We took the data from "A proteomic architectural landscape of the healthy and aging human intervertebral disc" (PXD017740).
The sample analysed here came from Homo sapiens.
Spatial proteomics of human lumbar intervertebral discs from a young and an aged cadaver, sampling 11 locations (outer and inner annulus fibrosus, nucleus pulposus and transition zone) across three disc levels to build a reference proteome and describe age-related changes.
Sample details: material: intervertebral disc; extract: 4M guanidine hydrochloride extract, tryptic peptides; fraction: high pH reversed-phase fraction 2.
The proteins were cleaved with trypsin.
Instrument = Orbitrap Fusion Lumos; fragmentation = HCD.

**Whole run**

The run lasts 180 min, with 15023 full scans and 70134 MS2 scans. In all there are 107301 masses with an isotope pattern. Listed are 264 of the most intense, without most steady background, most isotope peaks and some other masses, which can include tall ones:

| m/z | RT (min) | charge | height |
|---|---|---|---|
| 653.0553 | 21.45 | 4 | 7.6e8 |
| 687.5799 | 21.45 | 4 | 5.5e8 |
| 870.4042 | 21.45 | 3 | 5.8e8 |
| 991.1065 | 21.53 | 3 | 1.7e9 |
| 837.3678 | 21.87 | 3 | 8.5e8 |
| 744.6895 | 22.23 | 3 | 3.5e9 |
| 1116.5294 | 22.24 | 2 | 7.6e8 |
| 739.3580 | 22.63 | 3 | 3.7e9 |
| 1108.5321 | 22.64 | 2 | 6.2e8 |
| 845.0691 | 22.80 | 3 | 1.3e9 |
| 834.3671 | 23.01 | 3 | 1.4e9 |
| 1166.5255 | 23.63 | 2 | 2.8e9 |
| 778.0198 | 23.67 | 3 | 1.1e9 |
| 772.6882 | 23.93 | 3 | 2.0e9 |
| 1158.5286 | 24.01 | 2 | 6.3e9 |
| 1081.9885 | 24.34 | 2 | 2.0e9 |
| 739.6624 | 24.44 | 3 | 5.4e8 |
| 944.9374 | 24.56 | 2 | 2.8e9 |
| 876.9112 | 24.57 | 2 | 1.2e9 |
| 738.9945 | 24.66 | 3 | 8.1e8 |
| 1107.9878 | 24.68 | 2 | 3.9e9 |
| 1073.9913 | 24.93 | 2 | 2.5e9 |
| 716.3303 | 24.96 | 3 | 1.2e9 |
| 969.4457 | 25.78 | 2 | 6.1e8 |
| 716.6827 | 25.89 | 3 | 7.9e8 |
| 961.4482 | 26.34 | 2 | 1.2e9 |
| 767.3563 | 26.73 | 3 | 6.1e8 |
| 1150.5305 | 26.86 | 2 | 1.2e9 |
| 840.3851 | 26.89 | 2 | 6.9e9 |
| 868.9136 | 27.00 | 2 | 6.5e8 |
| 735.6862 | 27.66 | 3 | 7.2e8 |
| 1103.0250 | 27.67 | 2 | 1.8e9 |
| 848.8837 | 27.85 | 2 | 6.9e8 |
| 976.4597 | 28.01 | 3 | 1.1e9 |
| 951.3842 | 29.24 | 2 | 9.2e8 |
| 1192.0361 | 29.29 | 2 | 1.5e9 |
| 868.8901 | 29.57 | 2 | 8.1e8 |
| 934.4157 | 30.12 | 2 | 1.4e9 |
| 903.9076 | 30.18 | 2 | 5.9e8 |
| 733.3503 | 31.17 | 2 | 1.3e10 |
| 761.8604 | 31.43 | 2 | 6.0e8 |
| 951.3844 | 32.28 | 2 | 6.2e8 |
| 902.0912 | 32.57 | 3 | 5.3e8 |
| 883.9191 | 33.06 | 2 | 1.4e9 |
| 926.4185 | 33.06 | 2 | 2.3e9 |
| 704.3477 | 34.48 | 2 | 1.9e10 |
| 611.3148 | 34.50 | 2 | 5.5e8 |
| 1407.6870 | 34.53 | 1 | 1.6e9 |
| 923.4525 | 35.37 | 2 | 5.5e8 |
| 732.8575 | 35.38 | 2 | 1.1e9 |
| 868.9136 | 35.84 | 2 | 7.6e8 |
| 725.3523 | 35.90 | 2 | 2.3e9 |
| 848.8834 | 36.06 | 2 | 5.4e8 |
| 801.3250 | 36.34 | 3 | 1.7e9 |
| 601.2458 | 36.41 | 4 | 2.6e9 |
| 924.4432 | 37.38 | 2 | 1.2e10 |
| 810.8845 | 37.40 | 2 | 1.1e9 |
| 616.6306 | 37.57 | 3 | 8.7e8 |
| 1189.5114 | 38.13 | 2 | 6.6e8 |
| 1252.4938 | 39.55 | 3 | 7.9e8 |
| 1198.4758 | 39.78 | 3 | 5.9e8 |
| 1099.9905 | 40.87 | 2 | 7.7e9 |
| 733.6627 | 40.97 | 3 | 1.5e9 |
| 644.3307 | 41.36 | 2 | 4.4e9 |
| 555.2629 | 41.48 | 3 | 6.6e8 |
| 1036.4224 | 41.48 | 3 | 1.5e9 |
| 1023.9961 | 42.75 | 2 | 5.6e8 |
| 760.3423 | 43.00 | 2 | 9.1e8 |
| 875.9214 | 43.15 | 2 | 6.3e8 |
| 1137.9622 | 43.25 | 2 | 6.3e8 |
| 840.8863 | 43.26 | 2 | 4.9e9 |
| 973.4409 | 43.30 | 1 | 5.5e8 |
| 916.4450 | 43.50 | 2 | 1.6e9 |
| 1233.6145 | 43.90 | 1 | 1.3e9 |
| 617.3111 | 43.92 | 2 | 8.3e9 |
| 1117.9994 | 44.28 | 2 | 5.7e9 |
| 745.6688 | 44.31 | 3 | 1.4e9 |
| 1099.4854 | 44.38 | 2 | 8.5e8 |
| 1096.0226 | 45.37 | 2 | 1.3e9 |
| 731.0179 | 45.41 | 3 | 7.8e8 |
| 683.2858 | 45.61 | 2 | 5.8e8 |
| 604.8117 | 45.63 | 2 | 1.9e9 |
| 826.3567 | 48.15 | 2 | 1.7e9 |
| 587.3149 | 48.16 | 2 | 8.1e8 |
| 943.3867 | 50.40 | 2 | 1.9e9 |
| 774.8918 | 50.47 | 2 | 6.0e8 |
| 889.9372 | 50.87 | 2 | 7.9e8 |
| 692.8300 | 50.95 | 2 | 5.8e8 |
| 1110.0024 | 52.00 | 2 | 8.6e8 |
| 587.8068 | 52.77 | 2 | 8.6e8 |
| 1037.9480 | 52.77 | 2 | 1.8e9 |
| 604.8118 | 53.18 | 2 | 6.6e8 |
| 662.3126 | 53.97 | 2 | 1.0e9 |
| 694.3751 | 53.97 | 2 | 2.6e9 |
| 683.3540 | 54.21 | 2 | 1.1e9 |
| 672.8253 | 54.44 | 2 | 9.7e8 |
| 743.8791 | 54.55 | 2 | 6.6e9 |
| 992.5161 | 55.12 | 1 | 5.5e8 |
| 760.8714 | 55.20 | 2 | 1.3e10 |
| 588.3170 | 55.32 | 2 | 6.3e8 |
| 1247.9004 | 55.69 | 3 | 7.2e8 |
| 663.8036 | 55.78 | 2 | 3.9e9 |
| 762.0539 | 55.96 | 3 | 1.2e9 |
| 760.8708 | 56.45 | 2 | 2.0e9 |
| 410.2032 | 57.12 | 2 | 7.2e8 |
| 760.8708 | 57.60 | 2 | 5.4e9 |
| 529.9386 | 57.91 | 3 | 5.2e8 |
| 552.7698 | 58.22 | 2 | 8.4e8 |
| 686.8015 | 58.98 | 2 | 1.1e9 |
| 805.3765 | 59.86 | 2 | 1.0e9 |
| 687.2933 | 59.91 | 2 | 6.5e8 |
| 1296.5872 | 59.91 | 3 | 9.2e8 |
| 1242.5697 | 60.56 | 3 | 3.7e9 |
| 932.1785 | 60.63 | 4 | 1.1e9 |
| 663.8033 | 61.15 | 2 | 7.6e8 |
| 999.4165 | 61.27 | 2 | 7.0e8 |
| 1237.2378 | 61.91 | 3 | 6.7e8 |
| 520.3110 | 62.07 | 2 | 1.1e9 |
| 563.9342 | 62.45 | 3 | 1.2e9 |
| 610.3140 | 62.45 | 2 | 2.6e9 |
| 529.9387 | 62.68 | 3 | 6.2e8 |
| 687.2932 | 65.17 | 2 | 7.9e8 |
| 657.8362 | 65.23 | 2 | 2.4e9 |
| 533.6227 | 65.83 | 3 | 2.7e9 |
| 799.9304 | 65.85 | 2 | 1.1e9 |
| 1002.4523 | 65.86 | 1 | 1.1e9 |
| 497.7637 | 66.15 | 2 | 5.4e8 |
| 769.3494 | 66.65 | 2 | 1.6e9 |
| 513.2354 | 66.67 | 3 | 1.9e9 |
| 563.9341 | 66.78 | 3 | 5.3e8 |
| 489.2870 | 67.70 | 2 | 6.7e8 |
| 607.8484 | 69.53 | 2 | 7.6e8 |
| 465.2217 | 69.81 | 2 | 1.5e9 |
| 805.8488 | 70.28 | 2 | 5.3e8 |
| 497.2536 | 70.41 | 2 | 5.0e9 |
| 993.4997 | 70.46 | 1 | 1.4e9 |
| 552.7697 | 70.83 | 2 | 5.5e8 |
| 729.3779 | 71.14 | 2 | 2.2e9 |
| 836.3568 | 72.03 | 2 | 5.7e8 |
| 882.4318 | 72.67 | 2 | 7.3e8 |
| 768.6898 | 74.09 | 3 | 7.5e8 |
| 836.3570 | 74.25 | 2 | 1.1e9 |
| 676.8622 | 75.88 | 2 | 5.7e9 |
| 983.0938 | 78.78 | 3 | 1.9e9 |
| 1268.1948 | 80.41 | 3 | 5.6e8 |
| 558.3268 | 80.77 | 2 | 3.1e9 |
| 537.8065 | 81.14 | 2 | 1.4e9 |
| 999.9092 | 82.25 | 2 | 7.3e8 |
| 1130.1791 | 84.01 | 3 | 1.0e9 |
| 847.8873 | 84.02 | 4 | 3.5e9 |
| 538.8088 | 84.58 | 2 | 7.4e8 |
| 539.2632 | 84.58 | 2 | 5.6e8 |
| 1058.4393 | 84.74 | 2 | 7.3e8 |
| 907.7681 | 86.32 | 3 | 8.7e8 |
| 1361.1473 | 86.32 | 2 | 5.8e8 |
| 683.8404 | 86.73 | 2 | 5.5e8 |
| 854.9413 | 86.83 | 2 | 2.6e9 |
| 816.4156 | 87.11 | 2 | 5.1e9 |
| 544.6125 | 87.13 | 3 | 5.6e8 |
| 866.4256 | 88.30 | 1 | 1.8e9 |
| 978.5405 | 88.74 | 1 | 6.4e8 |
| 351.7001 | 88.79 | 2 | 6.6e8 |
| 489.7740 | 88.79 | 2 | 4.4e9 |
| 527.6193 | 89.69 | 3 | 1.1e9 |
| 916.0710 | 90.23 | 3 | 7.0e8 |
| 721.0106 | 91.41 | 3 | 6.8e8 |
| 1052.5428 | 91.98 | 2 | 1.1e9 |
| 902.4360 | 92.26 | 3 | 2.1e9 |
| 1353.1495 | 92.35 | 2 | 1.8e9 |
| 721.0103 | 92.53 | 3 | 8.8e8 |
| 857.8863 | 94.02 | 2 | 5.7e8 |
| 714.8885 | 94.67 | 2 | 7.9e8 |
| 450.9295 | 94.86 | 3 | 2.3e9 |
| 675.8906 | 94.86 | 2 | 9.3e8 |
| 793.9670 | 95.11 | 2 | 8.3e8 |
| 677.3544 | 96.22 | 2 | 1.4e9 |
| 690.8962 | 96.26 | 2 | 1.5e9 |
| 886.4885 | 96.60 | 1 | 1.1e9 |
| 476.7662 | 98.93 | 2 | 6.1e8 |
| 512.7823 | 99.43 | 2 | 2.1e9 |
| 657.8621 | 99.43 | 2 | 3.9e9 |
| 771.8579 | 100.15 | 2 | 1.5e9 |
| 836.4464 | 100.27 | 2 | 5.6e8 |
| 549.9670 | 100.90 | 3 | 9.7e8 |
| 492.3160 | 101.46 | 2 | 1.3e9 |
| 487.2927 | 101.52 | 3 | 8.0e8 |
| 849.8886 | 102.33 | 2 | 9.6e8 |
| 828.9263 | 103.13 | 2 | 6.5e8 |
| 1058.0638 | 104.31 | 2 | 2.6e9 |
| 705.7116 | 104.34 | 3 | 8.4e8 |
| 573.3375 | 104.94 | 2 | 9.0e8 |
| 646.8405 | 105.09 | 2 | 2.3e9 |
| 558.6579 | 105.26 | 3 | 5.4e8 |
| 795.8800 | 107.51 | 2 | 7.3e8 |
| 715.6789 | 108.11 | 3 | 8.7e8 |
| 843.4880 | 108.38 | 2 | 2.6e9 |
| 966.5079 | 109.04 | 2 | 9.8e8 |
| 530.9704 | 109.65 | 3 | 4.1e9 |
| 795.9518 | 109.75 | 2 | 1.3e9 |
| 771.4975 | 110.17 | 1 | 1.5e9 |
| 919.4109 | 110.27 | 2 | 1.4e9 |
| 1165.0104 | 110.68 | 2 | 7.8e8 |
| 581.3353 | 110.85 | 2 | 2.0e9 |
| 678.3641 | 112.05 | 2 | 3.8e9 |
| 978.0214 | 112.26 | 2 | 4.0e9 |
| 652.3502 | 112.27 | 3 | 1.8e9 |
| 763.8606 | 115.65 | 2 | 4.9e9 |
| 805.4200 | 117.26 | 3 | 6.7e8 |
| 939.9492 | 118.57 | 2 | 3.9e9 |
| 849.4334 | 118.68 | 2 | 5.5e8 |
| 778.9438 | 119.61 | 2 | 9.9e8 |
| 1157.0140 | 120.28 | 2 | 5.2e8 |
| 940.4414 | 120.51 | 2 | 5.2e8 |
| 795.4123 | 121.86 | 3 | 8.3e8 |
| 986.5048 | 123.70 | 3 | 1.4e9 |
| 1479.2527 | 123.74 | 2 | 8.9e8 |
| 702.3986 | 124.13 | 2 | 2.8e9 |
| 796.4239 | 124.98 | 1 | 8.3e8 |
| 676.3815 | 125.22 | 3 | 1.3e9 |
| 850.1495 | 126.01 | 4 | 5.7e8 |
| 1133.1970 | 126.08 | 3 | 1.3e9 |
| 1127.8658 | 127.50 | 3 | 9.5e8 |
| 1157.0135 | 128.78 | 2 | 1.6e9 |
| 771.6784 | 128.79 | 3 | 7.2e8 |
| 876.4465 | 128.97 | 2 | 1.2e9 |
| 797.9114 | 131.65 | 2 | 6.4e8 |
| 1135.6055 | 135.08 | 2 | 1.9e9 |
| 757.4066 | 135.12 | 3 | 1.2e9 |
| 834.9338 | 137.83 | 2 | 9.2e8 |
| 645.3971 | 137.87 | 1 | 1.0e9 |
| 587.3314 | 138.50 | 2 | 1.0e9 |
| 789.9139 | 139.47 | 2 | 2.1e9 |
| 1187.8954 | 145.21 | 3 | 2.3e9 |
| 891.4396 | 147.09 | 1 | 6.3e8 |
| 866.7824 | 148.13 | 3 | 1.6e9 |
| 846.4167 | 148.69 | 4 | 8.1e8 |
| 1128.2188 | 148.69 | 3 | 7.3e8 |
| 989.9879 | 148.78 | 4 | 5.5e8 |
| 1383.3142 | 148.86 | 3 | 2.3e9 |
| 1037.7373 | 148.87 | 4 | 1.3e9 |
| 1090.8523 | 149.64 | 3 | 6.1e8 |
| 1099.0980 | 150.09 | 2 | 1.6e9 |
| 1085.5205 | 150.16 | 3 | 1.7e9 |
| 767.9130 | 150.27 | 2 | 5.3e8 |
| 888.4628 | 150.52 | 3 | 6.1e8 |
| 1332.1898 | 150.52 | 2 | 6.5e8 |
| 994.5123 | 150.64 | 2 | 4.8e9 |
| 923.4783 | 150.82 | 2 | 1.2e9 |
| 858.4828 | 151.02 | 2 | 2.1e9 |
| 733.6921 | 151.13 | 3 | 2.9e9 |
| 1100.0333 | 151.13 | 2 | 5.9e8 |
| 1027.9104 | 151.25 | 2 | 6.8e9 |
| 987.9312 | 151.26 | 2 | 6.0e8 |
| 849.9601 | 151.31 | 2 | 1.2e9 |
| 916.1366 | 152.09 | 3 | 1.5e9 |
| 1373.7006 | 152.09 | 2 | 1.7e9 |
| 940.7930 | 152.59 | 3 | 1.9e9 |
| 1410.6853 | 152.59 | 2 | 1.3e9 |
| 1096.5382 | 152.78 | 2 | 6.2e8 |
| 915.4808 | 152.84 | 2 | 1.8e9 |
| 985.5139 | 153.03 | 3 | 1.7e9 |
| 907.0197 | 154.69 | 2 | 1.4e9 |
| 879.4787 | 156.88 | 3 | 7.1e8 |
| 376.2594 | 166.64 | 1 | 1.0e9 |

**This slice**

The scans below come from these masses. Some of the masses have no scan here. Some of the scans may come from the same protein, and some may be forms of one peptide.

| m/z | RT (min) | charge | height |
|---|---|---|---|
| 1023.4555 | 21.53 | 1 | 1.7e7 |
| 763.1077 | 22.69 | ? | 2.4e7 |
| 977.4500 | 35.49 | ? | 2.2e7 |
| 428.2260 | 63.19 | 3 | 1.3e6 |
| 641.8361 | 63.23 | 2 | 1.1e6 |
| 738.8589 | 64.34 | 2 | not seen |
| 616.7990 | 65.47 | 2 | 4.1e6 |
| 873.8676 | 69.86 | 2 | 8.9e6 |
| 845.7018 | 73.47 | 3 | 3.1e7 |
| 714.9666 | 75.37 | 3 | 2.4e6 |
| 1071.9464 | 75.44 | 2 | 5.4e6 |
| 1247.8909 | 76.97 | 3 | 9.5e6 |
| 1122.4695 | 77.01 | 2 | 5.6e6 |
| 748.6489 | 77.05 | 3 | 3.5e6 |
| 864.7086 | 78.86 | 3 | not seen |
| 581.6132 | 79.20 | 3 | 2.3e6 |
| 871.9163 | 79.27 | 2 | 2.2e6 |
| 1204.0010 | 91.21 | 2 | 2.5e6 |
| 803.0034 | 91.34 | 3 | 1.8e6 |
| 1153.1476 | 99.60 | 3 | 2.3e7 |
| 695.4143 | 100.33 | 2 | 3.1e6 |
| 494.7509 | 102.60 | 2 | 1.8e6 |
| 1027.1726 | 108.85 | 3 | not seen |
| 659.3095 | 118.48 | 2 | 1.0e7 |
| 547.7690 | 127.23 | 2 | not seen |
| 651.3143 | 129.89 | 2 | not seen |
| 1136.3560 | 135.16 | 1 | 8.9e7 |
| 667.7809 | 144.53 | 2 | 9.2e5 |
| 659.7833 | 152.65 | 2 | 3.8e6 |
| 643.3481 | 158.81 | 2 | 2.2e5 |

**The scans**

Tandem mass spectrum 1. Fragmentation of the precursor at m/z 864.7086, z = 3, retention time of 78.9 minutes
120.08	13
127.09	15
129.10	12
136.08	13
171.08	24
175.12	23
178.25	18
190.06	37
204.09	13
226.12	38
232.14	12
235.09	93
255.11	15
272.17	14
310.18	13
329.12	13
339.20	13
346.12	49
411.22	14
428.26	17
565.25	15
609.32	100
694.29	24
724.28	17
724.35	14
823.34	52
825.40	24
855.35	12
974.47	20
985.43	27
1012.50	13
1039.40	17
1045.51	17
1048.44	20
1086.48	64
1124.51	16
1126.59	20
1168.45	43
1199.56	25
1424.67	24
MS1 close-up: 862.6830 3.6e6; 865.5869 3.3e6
Peaks accounted for:
  310.18 y2 +YK
  411.22 y3 +T
  609.32 y5 +PT
  724.35 y6 +D
  825.40 y7 +T
  985.43 y8 +C[Carbamidomethyl]
  1086.48 y9 +T
  1199.56 y10 +I
  1424.67 y12 +PQ
  346.12 b2 +[Carbamidomethyl]-C[Carbamidomethyl]Q
  724.28 b6
  1039.40 b8 +WE
  1168.45 b9 +E
  129.10 y1-H2O
  190.06 a1
  226.12 QP internal
  339.20 PQI internal
  565.25 PSGHW internal
  694.29 PSGHWE internal
  136.08 Y immonium
Candidate: [Carbamidomethyl]-C[Carbamidomethyl]QPSGHWEEPQITC[Carbamidomethyl]TDPTTYK (70%) / anything else (30%)

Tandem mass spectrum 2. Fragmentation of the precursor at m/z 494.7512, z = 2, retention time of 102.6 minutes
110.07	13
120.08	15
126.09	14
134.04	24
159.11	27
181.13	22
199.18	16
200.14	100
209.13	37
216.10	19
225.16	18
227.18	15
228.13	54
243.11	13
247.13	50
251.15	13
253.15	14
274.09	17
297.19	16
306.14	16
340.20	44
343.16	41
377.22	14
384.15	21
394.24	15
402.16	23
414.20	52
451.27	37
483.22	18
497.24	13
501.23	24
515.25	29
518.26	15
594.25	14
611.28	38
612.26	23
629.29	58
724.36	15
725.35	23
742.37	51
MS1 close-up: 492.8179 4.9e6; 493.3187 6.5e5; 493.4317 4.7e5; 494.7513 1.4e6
Peaks accounted for:
  134.04 y1 +D
  247.13 y2 +L
  228.13 b2 +NI
  343.16 b3 +D
  414.20 b4 +A
  501.23 b5 +S
  629.29 b6 +Q
  742.37 b7 +L
  483.22 b5-H2O
  611.28 b6-H2O
  612.26 b6-NH3
  724.36 b7-H2O
  725.35 b7-NH3
  200.14 a2
  199.18 LL-CO internal
  216.10 SQ internal
  227.18 LL internal
  402.16 DASQ internal
Candidate: NIDASQLLD (99%)

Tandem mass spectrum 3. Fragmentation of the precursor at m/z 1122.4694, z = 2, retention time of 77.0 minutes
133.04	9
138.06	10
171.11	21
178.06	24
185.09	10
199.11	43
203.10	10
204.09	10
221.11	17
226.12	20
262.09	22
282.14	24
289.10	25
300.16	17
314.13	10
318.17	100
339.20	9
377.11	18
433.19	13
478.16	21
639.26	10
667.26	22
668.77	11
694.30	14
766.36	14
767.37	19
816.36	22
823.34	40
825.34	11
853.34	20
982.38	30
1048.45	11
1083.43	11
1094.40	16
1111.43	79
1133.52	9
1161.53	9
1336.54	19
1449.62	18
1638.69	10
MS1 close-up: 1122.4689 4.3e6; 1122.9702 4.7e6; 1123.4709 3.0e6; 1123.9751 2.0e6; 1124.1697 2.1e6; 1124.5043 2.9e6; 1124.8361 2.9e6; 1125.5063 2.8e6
Peaks accounted for:
  221.11 y2 +TT
  318.17 y3 +P
  433.19 y4 +D
  1133.52 y10
  289.10 b2 +C[Carbamidomethyl]Q
  667.26 b6
  853.34 b7 +W
  982.38 b8 +E
  1111.43 b9 +E
  1336.54 b11 +PQ
  668.77 b11^2+
  1449.62 b12 +I
  203.10 y2-H2O
  300.16 y3-H2O
  1094.40 b9-NH3
  133.04 a1
  639.26 a6
  825.34 a7
  1083.43 a9
  171.11 PT-CO internal
  185.09 PS internal
  199.11 PT internal
  226.12 QP internal
  262.09 TC[Carbamidomethyl] internal
  314.13 TDP internal
  339.20 PQI internal
  377.11 C[Carbamidomethyl]TD internal
  478.16 TC[Carbamidomethyl]TD internal
  694.30 PSGHWE internal
Candidate: C[Carbamidomethyl]QPSGHWEEPQITC[Carbamidomethyl]TDPTT (99%)

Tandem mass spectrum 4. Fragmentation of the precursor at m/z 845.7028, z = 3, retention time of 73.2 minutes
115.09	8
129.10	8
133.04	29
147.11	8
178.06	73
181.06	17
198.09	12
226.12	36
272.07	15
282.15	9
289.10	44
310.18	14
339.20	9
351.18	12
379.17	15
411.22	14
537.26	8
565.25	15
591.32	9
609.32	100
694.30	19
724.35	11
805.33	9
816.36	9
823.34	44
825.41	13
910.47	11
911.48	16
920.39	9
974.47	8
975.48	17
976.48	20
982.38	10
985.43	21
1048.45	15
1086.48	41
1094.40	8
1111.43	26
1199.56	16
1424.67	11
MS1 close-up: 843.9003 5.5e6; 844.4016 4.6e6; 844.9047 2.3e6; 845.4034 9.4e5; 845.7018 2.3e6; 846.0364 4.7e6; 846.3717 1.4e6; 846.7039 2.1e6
Against scan 3, the neutral mass is about 291.16 Da heavier. Recurring here: that scan's b2, b8 and b9. Moved by the same mass: that scan's y3 to 609.32 (y5 here), y4 to 724.35 (y6 here), y10 to 1424.67 (y12 here).
Peaks accounted for:
  147.11 y1 +K
  310.18 y2 +Y
  411.22 y3 +T
  609.32 y5 +PT
  724.35 y6 +D
  985.43 y8 +C[Carbamidomethyl]T
  1086.48 y9 +T
  1199.56 y10 +I
  1424.67 y12 +PQ
  289.10 b2 +C[Carbamidomethyl]Q
  982.38 b8
  1111.43 b9 +E
  129.10 y1-H2O
  591.32 y5-H2O
  272.07 b2-NH3
  1094.40 b9-NH3
  133.04 a1
  226.12 QP internal
  339.20 PQI internal
  379.17 PSGH internal
  565.25 PSGHW internal
  694.30 PSGHWE internal
Candidate: C[Carbamidomethyl]QPSGHWEEPQITC[Carbamidomethyl]TDPTTYK (99%)

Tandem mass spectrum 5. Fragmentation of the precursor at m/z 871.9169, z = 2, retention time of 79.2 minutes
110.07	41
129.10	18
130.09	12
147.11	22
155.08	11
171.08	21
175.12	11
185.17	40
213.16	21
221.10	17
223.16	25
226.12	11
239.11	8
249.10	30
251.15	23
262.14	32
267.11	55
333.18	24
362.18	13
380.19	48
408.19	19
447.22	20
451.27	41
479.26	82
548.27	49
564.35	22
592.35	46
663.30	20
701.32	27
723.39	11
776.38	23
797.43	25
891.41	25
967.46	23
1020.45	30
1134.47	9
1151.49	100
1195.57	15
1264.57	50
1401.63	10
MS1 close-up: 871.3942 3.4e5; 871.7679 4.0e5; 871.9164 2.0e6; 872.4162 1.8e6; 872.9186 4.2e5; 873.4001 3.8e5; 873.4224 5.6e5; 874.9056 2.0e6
Peaks accounted for:
  147.11 y1 +K
  262.14 y2 +D
  333.18 y3 +A
  447.22 y4 +N
  548.27 y5 +T
  663.30 y6 +D
  776.38 y7 +L
  891.41 y8 +D
  1020.45 y9 +E
  1151.49 y10 +M
  1264.57 y11 +I
  1401.63 y12 +H
  701.32 y12^2+
  213.16 b2 +VI
  479.26 b4 +EH
  592.35 b5 +I
  723.39 b6 +M
  967.46 b8 +ED
  1195.57 b10 +LD
  129.10 y1-H2O
  130.09 y1-NH3
  1134.47 y10-NH3
  185.17 a2
  451.27 a4
  564.35 a5
  223.16 HI-CO internal
  239.11 EH-CO internal
  249.10 EH-H2O internal
  251.15 HI internal
  267.11 EH internal
  362.18 IEH-H2O internal
  380.19 IEH internal
  110.07 H immonium
Candidate: VIEHIMEDLDTNADK (99%)

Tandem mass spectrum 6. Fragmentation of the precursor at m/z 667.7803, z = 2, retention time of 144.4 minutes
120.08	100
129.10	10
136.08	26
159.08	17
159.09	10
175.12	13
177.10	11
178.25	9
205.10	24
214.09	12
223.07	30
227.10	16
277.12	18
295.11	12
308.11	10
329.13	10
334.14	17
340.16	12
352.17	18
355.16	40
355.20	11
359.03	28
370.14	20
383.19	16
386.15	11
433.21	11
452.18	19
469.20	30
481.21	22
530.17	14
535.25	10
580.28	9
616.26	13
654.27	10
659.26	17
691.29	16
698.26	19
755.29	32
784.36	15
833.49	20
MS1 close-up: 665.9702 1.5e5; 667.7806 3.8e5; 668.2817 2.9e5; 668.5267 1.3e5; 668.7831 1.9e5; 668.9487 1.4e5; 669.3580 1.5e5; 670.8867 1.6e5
Peaks accounted for:
  223.07 y2 +M[Oxidation]G
  370.14 y3 +F
  530.17 y4 +C[Carbamidomethyl]
  698.26 y6 +PA
  755.29 y7 +G
  205.10 b2 +FG
  352.17 b3 +F
  481.21 b4 +E
  580.28 b5 +V
  159.08 y2-CH4SO
  691.29 y7-CH4SO
  177.10 a2
  659.26 p-NH3^2+
  277.12 FE internal
  295.11 FM[Oxidation] internal
  308.11 C[Carbamidomethyl]F internal
  329.13 PAC[Carbamidomethyl] internal
  334.14 GFE internal
  383.19 EVGP internal
  386.15 GPAC[Carbamidomethyl] internal
  433.21 GFEV internal
  120.08 F immonium
Candidate: FGFEVGPAC[Carbamidomethyl]FM[Oxidation]G (99%)

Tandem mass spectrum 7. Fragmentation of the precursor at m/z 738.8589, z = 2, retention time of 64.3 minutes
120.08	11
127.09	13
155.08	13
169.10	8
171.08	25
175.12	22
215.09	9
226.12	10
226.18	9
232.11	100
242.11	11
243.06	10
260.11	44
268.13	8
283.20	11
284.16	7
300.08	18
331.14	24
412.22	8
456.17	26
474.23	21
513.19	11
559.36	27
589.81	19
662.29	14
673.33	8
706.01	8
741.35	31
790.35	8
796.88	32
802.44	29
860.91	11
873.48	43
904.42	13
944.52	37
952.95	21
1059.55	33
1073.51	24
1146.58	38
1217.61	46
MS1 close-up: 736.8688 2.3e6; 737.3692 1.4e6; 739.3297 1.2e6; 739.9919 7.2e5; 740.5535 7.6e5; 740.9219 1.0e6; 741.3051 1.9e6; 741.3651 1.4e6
Peaks accounted for:
  175.12 y1 +R
  559.36 y5
  802.44 y8 +GAD
  873.48 y9 +A
  944.52 y10 +A
  1059.55 y11 +N[Deamidated]
  1146.58 y12 +S
  1217.61 y13 +A
  260.11 b2 +C[Carbamidomethyl]V
  331.14 b3 +A
  232.11 a2
Candidate: C[Carbamidomethyl]VASN[Deamidated]AAGADSLAIR (99%)

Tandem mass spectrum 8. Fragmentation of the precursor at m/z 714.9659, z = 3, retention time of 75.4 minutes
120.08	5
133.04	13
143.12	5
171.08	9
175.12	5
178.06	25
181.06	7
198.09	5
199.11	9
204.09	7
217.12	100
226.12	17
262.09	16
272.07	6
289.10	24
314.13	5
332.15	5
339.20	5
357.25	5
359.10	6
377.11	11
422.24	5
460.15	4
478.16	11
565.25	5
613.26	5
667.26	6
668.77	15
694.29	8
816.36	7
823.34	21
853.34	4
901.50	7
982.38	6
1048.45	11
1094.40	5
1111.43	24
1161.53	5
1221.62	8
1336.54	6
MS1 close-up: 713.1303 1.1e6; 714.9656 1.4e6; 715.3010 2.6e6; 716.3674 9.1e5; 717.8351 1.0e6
Compared with scan 3, the neutral mass is about 101.05 Da lighter. Recurring here: scan 3's b2, b6, b7, b8, b9, b11 and b11^2+. Shifted by that mass: that scan's y3 to 217.12 (y2 here), y4 to 332.15 (y3 here).
Peaks accounted for:
  217.12 y2 +PT
  332.15 y3 +D
  289.10 b2 +C[Carbamidomethyl]Q
  667.26 b6
  853.34 b7 +W
  982.38 b8 +E
  1111.43 b9 +E
  1336.54 b11 +PQ
  668.77 b11^2+
  199.11 y2-H2O
  314.13 y3-H2O
  272.07 b2-NH3
  1094.40 b9-NH3
  133.04 a1
  226.12 QP internal
  262.09 TC[Carbamidomethyl] internal
  339.20 PQI internal
  359.10 C[Carbamidomethyl]TD-H2O internal
  377.11 C[Carbamidomethyl]TD internal
  478.16 TC[Carbamidomethyl]TD internal
  565.25 PSGHW internal
  694.29 PSGHWE internal
Candidate: C[Carbamidomethyl]QPSGHWEEPQITC[Carbamidomethyl]TDPT (90%)

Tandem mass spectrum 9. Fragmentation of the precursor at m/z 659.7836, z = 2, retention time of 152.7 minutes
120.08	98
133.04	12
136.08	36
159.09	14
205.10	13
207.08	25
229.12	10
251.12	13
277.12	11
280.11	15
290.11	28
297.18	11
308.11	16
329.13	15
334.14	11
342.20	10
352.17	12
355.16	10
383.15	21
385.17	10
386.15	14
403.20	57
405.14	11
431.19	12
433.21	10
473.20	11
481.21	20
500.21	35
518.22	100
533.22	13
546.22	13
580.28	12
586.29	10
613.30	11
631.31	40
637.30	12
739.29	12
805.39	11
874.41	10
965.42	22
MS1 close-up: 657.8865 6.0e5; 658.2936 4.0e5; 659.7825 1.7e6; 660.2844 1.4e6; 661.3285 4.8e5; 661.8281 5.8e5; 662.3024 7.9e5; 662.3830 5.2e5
Relative to scan 6, the neutral mass is about 15.99 Da lighter. Recurring here: scan 6's b2, b3, b4 and b5. Shifted by that mass: that scan's y2 to 207.08, y7 to 739.29.
Peaks accounted for:
  207.08 y2 +MG
  739.29 y7
  205.10 b2 +FG
  352.17 b3 +F
  481.21 b4 +E
  580.28 b5 +V
  637.30 b6 +G
  805.39 b8 +PA
  965.42 b9 +C[Carbamidomethyl]
  329.13 PAC[Carbamidomethyl] internal
  334.14 GFE internal
  386.15 GPAC[Carbamidomethyl] internal
  433.21 GFEV internal
  120.08 F immonium
  133.04 C(cam) immonium
Candidate: FGFEVGPAC[Carbamidomethyl]FMG (99%)

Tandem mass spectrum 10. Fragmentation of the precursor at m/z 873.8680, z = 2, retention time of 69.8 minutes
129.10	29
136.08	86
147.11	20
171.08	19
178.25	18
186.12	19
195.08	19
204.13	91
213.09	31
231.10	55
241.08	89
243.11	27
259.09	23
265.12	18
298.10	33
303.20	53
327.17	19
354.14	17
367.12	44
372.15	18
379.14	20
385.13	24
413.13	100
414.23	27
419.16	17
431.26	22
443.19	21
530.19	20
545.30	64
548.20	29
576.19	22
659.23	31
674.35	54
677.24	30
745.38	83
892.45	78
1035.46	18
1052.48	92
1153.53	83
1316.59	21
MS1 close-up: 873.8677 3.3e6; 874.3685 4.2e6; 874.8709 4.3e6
Peaks accounted for:
  147.11 y1 +K
  204.13 y2 +G
  303.20 y3 +V
  431.26 y4 +Q
  545.30 y5 +N
  674.35 y6 +E
  745.38 y7 +A
  892.45 y8 +F
  1052.48 y9 +C[Carbamidomethyl]
  1153.53 y10 +T
  1316.59 y11 +Y
  259.09 b2 +EE
  129.10 y1-H2O
  186.12 y2-H2O
  414.23 y4-NH3
  1035.46 y9-NH3
  241.08 b2-H2O
  298.10 b3-H2O
  413.13 b4-H2O
  576.19 b5-H2O
  677.24 b6-H2O
  231.10 a2
  243.11 NQ internal
  265.12 YT internal
  354.14 ENQ-H2O internal
  372.15 ENQ internal
  379.14 C[Carbamidomethyl]FA internal
  443.19 AENQ internal
  136.08 Y immonium
Candidate: EEGDYTC[Carbamidomethyl]FAENQVGK (99%)

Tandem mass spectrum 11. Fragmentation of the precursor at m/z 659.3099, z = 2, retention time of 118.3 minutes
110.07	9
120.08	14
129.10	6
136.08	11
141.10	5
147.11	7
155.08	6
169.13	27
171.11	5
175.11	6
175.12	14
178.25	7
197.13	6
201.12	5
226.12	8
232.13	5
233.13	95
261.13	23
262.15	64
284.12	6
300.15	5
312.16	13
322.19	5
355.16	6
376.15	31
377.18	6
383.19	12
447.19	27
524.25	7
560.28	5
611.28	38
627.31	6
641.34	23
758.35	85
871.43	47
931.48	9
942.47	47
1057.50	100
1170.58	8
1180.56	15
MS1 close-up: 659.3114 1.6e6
Peaks accounted for:
  175.12 y1 +R
  262.15 y2 +S
  377.18 y3 +D
  524.25 y4 +F
  611.28 y5 +S
  758.35 y6 +F
  871.43 y7 +L
  942.47 y8 +A
  1057.50 y9 +D
  1170.58 y10 +I
  261.13 b2 +M[Oxidation]I
  376.15 b3 +D
  447.19 b4 +A
  560.28 b5 +L
  197.13 b2-CH4SO
  312.16 b3-CH4SO
  383.19 b4-CH4SO
  233.13 a2
  627.31 p-CH4SO^2+
  300.15 IDA internal
  120.08 F immonium
Candidate: M[Oxidation]IDALFSFDSR (99%)

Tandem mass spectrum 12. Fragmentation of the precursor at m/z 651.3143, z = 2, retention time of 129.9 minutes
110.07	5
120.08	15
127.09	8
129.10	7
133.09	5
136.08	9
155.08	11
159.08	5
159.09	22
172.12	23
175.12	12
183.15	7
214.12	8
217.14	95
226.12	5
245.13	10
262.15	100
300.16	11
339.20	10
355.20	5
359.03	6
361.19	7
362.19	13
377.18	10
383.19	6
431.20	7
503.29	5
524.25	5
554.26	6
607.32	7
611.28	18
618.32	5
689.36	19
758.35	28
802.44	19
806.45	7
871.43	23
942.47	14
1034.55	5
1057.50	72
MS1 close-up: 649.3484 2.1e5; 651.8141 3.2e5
Against scan 11, the neutral mass is about 15.99 Da lighter. The peaks in common include scan 11's y2, y3, y4, y5, y6, y7, y8 and y9. Shifted by that mass: scan 11's b2 to 245.13, b4 to 431.20.
Peaks accounted for:
  175.12 y1 +R
  262.15 y2 +S
  377.18 y3 +D
  524.25 y4 +F
  611.28 y5 +S
  758.35 y6 +F
  871.43 y7 +L
  942.47 y8 +A
  1057.50 y9 +D
  245.13 b2 +MI
  431.20 b4 +DA
  217.14 a2
  300.16 IDA internal
  120.08 F immonium
Candidate: MIDALFSFDSR (99%)

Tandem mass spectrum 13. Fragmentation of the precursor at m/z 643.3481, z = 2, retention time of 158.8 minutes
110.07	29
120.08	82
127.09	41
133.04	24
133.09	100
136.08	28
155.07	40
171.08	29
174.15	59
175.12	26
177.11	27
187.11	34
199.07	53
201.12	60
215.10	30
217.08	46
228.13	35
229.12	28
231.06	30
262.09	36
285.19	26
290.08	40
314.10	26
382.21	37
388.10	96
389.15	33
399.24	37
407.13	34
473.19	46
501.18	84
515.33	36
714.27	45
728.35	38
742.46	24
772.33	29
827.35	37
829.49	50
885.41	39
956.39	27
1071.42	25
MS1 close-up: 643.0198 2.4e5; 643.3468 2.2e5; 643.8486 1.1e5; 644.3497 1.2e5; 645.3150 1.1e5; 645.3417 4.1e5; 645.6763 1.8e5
Peaks accounted for:
  742.46 y7
  229.12 b2 +DL
  728.35 b7
  201.12 a2
Candidate: DLADELALVDVI (50%) / anything else (50%)

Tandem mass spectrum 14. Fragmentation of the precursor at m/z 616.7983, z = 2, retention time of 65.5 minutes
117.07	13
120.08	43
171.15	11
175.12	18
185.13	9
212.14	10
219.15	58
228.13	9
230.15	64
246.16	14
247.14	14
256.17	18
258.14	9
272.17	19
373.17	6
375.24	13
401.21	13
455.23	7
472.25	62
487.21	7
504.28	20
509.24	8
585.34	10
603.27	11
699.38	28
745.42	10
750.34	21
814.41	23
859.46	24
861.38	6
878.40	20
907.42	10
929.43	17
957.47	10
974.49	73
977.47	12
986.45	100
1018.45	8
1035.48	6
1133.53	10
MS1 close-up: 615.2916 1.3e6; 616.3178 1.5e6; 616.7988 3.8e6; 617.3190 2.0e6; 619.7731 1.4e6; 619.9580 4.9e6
Peaks accounted for:
  175.12 y1 +R
  246.16 y2 +A
  472.25 y4 +PE
  585.34 y5 +I
  699.38 y6 +N
  814.41 y7 +N[Deamidated]
  929.43 y8 +N[Deamidated]
  986.45 y9 +G
  1133.53 y10 +F
  247.14 b2 +VF
  455.23 y4-NH3
  219.15 a2
  228.13 NI internal
  120.08 F immonium
Candidate: VFGN[Deamidated]N[Deamidated]NIPEAR (98%)

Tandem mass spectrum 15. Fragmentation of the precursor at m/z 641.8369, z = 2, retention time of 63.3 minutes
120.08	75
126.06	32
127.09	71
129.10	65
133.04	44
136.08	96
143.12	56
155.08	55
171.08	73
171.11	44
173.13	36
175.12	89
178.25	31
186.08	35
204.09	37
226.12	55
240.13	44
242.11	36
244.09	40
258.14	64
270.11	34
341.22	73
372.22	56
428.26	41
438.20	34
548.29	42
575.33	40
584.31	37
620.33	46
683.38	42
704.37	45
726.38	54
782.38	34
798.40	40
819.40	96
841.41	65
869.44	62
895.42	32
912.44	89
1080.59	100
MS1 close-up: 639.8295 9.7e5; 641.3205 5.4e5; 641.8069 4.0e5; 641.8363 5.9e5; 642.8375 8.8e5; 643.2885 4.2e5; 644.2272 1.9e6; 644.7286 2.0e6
Peaks accounted for:
  175.12 y1 +R
  683.38 y5
  798.40 y6 +D
  171.11 b2 +GI
  143.12 a2
Candidate: GINLSDGKWHR (90%)

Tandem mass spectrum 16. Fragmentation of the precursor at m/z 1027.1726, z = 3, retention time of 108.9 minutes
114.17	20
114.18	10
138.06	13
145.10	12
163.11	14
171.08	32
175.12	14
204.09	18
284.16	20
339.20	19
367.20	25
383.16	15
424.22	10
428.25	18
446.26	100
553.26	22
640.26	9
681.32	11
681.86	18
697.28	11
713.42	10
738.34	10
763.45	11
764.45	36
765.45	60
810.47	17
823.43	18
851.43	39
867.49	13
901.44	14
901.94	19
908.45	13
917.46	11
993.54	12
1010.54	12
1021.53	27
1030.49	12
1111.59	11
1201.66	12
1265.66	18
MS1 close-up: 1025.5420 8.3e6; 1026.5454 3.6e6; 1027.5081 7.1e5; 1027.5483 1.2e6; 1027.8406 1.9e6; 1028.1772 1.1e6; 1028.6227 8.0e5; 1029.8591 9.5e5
Peaks accounted for:
  713.42 y7
  810.47 y8 +P
  867.49 y9 +G
  1111.59 y11 +PM[Oxidation]
  1265.66 y13 +PG
  681.86 y14^2+ +P
  901.44 y19^2+
  284.16 b3 +GIP[Oxidation]
  851.43 b9
  908.45 b10 +G
  1021.53 b11 +L
  1201.66 y13-CH4SO
  823.43 a9
  993.54 a11
  367.20 P[Oxidation]GPV internal
  383.16 P[Oxidation]GPD internal
  424.22 P[Oxidation]GPVG internal
  553.26 P[Oxidation]GPVGE internal
  901.94 y19^2+ isotope
Candidate: GIP[Oxidation]GPVGEQGLP[Oxidation]GSP[Oxidation]GPDGPPGPM[Oxidation]GPP[Oxidation]GLP[Oxidation]GLK (25%) / GIP[Oxidation]GPVGEQGLP[Oxidation]GSP[Oxidation]GPDGPP[Oxidation]GPMGPP[Oxidation]GLP[Oxidation]GLK (10%) / GIP[Oxidation]GPVGEQGLP[Oxidation]GSP[Oxidation]GPDGPPGP[Oxidation]MGPP[Oxidation]GLP[Oxidation]GLK (5%) / anything else (60%)
Localization is not certain.

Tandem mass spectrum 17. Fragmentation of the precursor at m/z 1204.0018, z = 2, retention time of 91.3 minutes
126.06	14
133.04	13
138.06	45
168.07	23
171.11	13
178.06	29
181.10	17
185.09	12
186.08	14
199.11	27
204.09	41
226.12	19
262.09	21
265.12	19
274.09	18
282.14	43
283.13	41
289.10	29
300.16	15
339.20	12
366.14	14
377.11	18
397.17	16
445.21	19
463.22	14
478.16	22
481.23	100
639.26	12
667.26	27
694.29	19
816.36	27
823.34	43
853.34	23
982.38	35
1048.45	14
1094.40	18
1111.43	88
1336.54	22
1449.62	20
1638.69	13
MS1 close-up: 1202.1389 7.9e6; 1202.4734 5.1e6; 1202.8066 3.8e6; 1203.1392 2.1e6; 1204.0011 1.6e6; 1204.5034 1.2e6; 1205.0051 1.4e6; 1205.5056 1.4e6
Compared with scan 4, the neutral mass is about 128.10 Da lighter. Shared peaks include scan 4's b2, b8 and b9. Shifted by that mass: that scan's y3 to 283.13 (y2 here), y5 to 481.23 (y4 here).
Peaks accounted for:
  283.13 y2 +TY
  481.23 y4 +PT
  289.10 b2 +C[Carbamidomethyl]Q
  667.26 b6
  853.34 b7 +W
  982.38 b8 +E
  1111.43 b9 +E
  1336.54 b11 +PQ
  1449.62 b12 +I
  265.12 y2-H2O
  463.22 y4-H2O
  1094.40 b9-NH3
  133.04 a1
  639.26 a6
  171.11 PT-CO internal
  181.10 PT-H2O internal
  185.09 PS internal
  199.11 PT internal
  226.12 QP internal
  262.09 TC[Carbamidomethyl] internal
  282.14 PTT-H2O internal
  300.16 PTT internal
  339.20 PQI internal
  377.11 C[Carbamidomethyl]TD internal
  478.16 TC[Carbamidomethyl]TD internal
  694.29 PSGHWE internal
Candidate: C[Carbamidomethyl]QPSGHWEEPQITC[Carbamidomethyl]TDPTTY (90%)

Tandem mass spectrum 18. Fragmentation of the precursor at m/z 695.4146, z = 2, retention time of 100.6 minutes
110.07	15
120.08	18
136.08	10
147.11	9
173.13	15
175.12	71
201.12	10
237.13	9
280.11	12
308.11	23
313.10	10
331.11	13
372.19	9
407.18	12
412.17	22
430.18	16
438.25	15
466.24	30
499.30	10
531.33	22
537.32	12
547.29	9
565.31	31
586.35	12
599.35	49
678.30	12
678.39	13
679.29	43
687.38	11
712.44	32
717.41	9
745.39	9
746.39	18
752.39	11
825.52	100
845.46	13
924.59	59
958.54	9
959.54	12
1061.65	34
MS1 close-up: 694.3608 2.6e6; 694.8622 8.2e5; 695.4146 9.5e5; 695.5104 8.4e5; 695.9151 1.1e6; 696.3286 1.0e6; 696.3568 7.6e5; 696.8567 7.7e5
Peaks accounted for:
  175.12 y1 +R
  599.35 y5
  712.44 y6 +L
  825.52 y7 +L
  924.59 y8 +V
  1061.65 y9 +H
  531.33 y9^2+
  201.12 b2 +SL
  466.24 b4 +QH
  565.31 b5 +V
  678.39 b6 +L
  586.35 y10-H2O^2+
  173.13 a2
  438.25 a4
  537.32 a5
  237.13 HV internal
  110.07 H immonium
Candidate: SLQHVLLPVLDR (99%)

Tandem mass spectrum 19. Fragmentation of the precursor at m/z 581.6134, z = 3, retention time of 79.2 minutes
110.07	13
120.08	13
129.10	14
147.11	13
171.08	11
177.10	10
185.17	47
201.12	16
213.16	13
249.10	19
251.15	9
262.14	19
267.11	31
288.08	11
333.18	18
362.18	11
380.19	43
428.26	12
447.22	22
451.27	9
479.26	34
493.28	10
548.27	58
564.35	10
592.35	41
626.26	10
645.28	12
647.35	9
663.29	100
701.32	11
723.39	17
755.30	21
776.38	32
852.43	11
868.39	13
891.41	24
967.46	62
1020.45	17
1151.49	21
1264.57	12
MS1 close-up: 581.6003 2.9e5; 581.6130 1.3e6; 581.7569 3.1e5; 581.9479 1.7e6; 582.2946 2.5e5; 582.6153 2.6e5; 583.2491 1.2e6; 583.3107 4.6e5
Same neutral mass as scan 5, at another charge and at about the same time. Recurring here: that scan's y5, y6, y7, y8, y9, y10, y11 and y12^2+.
Peaks accounted for:
  147.11 y1 +K
  262.14 y2 +D
  333.18 y3 +A
  447.22 y4 +N
  548.27 y5 +T
  663.29 y6 +D
  776.38 y7 +L
  891.41 y8 +D
  1020.45 y9 +E
  1151.49 y10 +M
  1264.57 y11 +I
  701.32 y12^2+ +H
  213.16 b2 +VI
  479.26 b4 +EH
  592.35 b5 +I
  723.39 b6 +M
  852.43 b7 +E
  967.46 b8 +D
  129.10 y1-H2O
  645.28 y6-H2O
  185.17 a2
  451.27 a4
  564.35 a5
  249.10 EH-H2O internal
  251.15 HI internal
  267.11 EH internal
  362.18 IEH-H2O internal
  380.19 IEH internal
  493.28 IEHI internal
  110.07 H immonium
Candidate: VIEHIMEDLDTNADK (99%)

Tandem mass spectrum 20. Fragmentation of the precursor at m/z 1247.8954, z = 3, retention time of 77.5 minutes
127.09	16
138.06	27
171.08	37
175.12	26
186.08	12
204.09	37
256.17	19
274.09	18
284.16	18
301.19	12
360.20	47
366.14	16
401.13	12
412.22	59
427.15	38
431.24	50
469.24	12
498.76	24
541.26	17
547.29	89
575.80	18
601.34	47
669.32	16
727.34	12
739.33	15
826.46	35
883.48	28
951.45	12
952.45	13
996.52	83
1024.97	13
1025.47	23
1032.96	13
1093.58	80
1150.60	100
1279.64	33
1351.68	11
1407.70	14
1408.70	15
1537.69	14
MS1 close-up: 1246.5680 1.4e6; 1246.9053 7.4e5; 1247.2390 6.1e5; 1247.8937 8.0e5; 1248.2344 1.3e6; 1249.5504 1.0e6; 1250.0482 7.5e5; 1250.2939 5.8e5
Peaks accounted for: none
Candidate: not identified

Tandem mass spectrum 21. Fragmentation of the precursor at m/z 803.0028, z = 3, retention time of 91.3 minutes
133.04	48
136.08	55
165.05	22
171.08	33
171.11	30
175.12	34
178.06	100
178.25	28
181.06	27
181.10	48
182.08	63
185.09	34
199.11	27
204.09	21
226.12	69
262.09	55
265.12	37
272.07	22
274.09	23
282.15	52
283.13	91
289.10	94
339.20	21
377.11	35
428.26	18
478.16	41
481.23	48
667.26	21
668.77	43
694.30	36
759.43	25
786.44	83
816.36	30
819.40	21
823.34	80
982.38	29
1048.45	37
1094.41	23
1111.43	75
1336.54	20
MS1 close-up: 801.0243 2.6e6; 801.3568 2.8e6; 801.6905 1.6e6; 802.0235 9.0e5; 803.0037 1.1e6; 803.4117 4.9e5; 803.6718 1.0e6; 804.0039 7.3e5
Same neutral mass as scan 17, at another charge and at about the same time. Shared peaks include scan 17's b2, b6, b8, b9, b11, y2 and y4.
Peaks accounted for:
  182.08 y1 +Y
  283.13 y2 +T
  481.23 y4 +PT
  289.10 b2 +C[Carbamidomethyl]Q
  667.26 b6
  982.38 b8 +WE
  1111.43 b9 +E
  1336.54 b11 +PQ
  668.77 b11^2+
  265.12 y2-H2O
  272.07 b2-NH3
  1094.41 b9-NH3
  133.04 a1
  339.20 PQI internal
  377.11 C[Carbamidomethyl]TD internal
  478.16 TC[Carbamidomethyl]TD internal
  694.30 PSGHWE internal
  136.08 Y immonium
Candidate: C[Carbamidomethyl]QPSGHWEEPQITC[Carbamidomethyl]TDPTTY (90%)

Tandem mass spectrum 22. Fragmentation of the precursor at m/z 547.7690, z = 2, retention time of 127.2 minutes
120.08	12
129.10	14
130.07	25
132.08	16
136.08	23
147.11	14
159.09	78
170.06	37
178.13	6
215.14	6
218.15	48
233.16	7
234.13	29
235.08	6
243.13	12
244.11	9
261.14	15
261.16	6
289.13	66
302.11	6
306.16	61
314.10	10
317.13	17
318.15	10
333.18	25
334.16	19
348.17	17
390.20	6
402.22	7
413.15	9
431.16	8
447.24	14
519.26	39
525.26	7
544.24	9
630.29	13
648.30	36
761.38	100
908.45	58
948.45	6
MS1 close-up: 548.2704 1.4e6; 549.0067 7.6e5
Peaks accounted for:
  147.11 y1 +K
  218.15 y2 +A
  333.18 y3 +D
  519.26 y4 +W
  648.30 y5 +E
  761.38 y6 +L
  908.45 y7 +F
  334.16 b2 +WF
  447.24 b3 +L
  129.10 y1-H2O
  630.29 y5-H2O
  306.16 a2
  215.14 LE-CO internal
  233.16 FL-CO internal
  243.13 LE internal
  261.16 FL internal
  302.11 WD internal
  390.20 FLE internal
  413.15 EWD-H2O internal
  431.16 EWD internal
  544.24 LEWD internal
  120.08 F immonium
  159.09 W immonium
Candidate: WFLEWDAK (99%)

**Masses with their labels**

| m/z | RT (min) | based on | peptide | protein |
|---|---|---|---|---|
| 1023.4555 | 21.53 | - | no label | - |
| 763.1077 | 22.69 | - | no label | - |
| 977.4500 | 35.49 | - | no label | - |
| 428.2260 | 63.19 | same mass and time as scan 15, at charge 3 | GINLSDGKWHR | COL5A1 |
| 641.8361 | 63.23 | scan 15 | GINLSDGKWHR | COL5A1 |
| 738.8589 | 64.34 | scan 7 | C[Carbamidomethyl]VASN[Deamidated]AAGADSLAIR | MXRA5 |
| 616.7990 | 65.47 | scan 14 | VFGN[Deamidated]N[Deamidated]NIPEAR | MXRA5 |
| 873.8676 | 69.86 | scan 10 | EEGDYTC[Carbamidomethyl]FAENQVGK | MXRA5 |
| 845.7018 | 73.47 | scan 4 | C[Carbamidomethyl]QPSGHWEEPQITC[Carbamidomethyl]TDPTTYK | ACAN |
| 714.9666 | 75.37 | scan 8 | C[Carbamidomethyl]QPSGHWEEPQITC[Carbamidomethyl]TDPT | ACAN |
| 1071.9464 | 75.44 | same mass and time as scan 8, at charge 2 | C[Carbamidomethyl]QPSGHWEEPQITC[Carbamidomethyl]TDPT | ACAN |
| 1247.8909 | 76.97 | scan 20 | no label | - |
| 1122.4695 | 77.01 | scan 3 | C[Carbamidomethyl]QPSGHWEEPQITC[Carbamidomethyl]TDPTT | ACAN |
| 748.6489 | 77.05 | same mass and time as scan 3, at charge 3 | C[Carbamidomethyl]QPSGHWEEPQITC[Carbamidomethyl]TDPTT | ACAN |
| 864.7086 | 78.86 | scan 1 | [Carbamidomethyl]-C[Carbamidomethyl]QPSGHWEEPQITC[Carbamidomethyl]TDPTTYK (uncertain) | ACAN, if the peptide is right |
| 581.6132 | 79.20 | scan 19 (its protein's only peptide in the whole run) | VIEHIMEDLDTNADK | S100A9 (rests on one peptide) |
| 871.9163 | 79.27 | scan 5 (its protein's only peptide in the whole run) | VIEHIMEDLDTNADK | S100A9 (rests on one peptide) |
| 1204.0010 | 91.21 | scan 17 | C[Carbamidomethyl]QPSGHWEEPQITC[Carbamidomethyl]TDPTTY | ACAN |
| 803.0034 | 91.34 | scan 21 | C[Carbamidomethyl]QPSGHWEEPQITC[Carbamidomethyl]TDPTTY | ACAN |
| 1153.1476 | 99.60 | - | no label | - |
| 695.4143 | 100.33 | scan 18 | SLQHVLLPVLDR | CFD |
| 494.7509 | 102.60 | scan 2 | NIDASQLLD | COL5A1 |
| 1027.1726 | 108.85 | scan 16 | GIP[Oxidation]GPVGEQGLP[Oxidation]GSP[Oxidation]GPDGPPGPM[Oxidation]GPP[Oxidation]GLP[Oxidation]GLK (only a guess) | COL5A1, if the peptide is right |
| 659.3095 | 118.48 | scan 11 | M[Oxidation]IDALFSFDSR | MXRA5 |
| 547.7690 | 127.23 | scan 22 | WFLEWDAK | MXRA5 |
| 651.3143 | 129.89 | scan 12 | MIDALFSFDSR | MXRA5 |
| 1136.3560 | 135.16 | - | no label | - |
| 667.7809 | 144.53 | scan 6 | FGFEVGPAC[Carbamidomethyl]FM[Oxidation]G | COL5A1 |
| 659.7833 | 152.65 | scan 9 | FGFEVGPAC[Carbamidomethyl]FMG | COL5A1 |
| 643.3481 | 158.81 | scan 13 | DLADELALVDVI (uncertain) | LDHA, if the peptide is right |

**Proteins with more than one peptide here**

- Scans 2, 6, 9 and 15: 3 peptides of Collagen alpha-1(V) chain (COL5A1, P20908). These scans cover residues 157-167, 1586-1594 and 1827-1838 of its 1838 residues. Scan 16 may belong here too.
- Scans 3, 4, 8, 17 and 21: 4 peptides of Aggrecan core protein (ACAN, P16112). These scans cover residues 2490-2510 of its 2530 residues. Scan 1 may belong here too.
- Scans 7, 10, 11, 12, 14 and 22: 5 peptides of Matrix-remodeling-associated protein 5 (MXRA5, Q9NR99). These scans cover residues 227-234, 1701-1711, 2025-2039, 2187-2197 and 2318-2332 of its 2828 residues.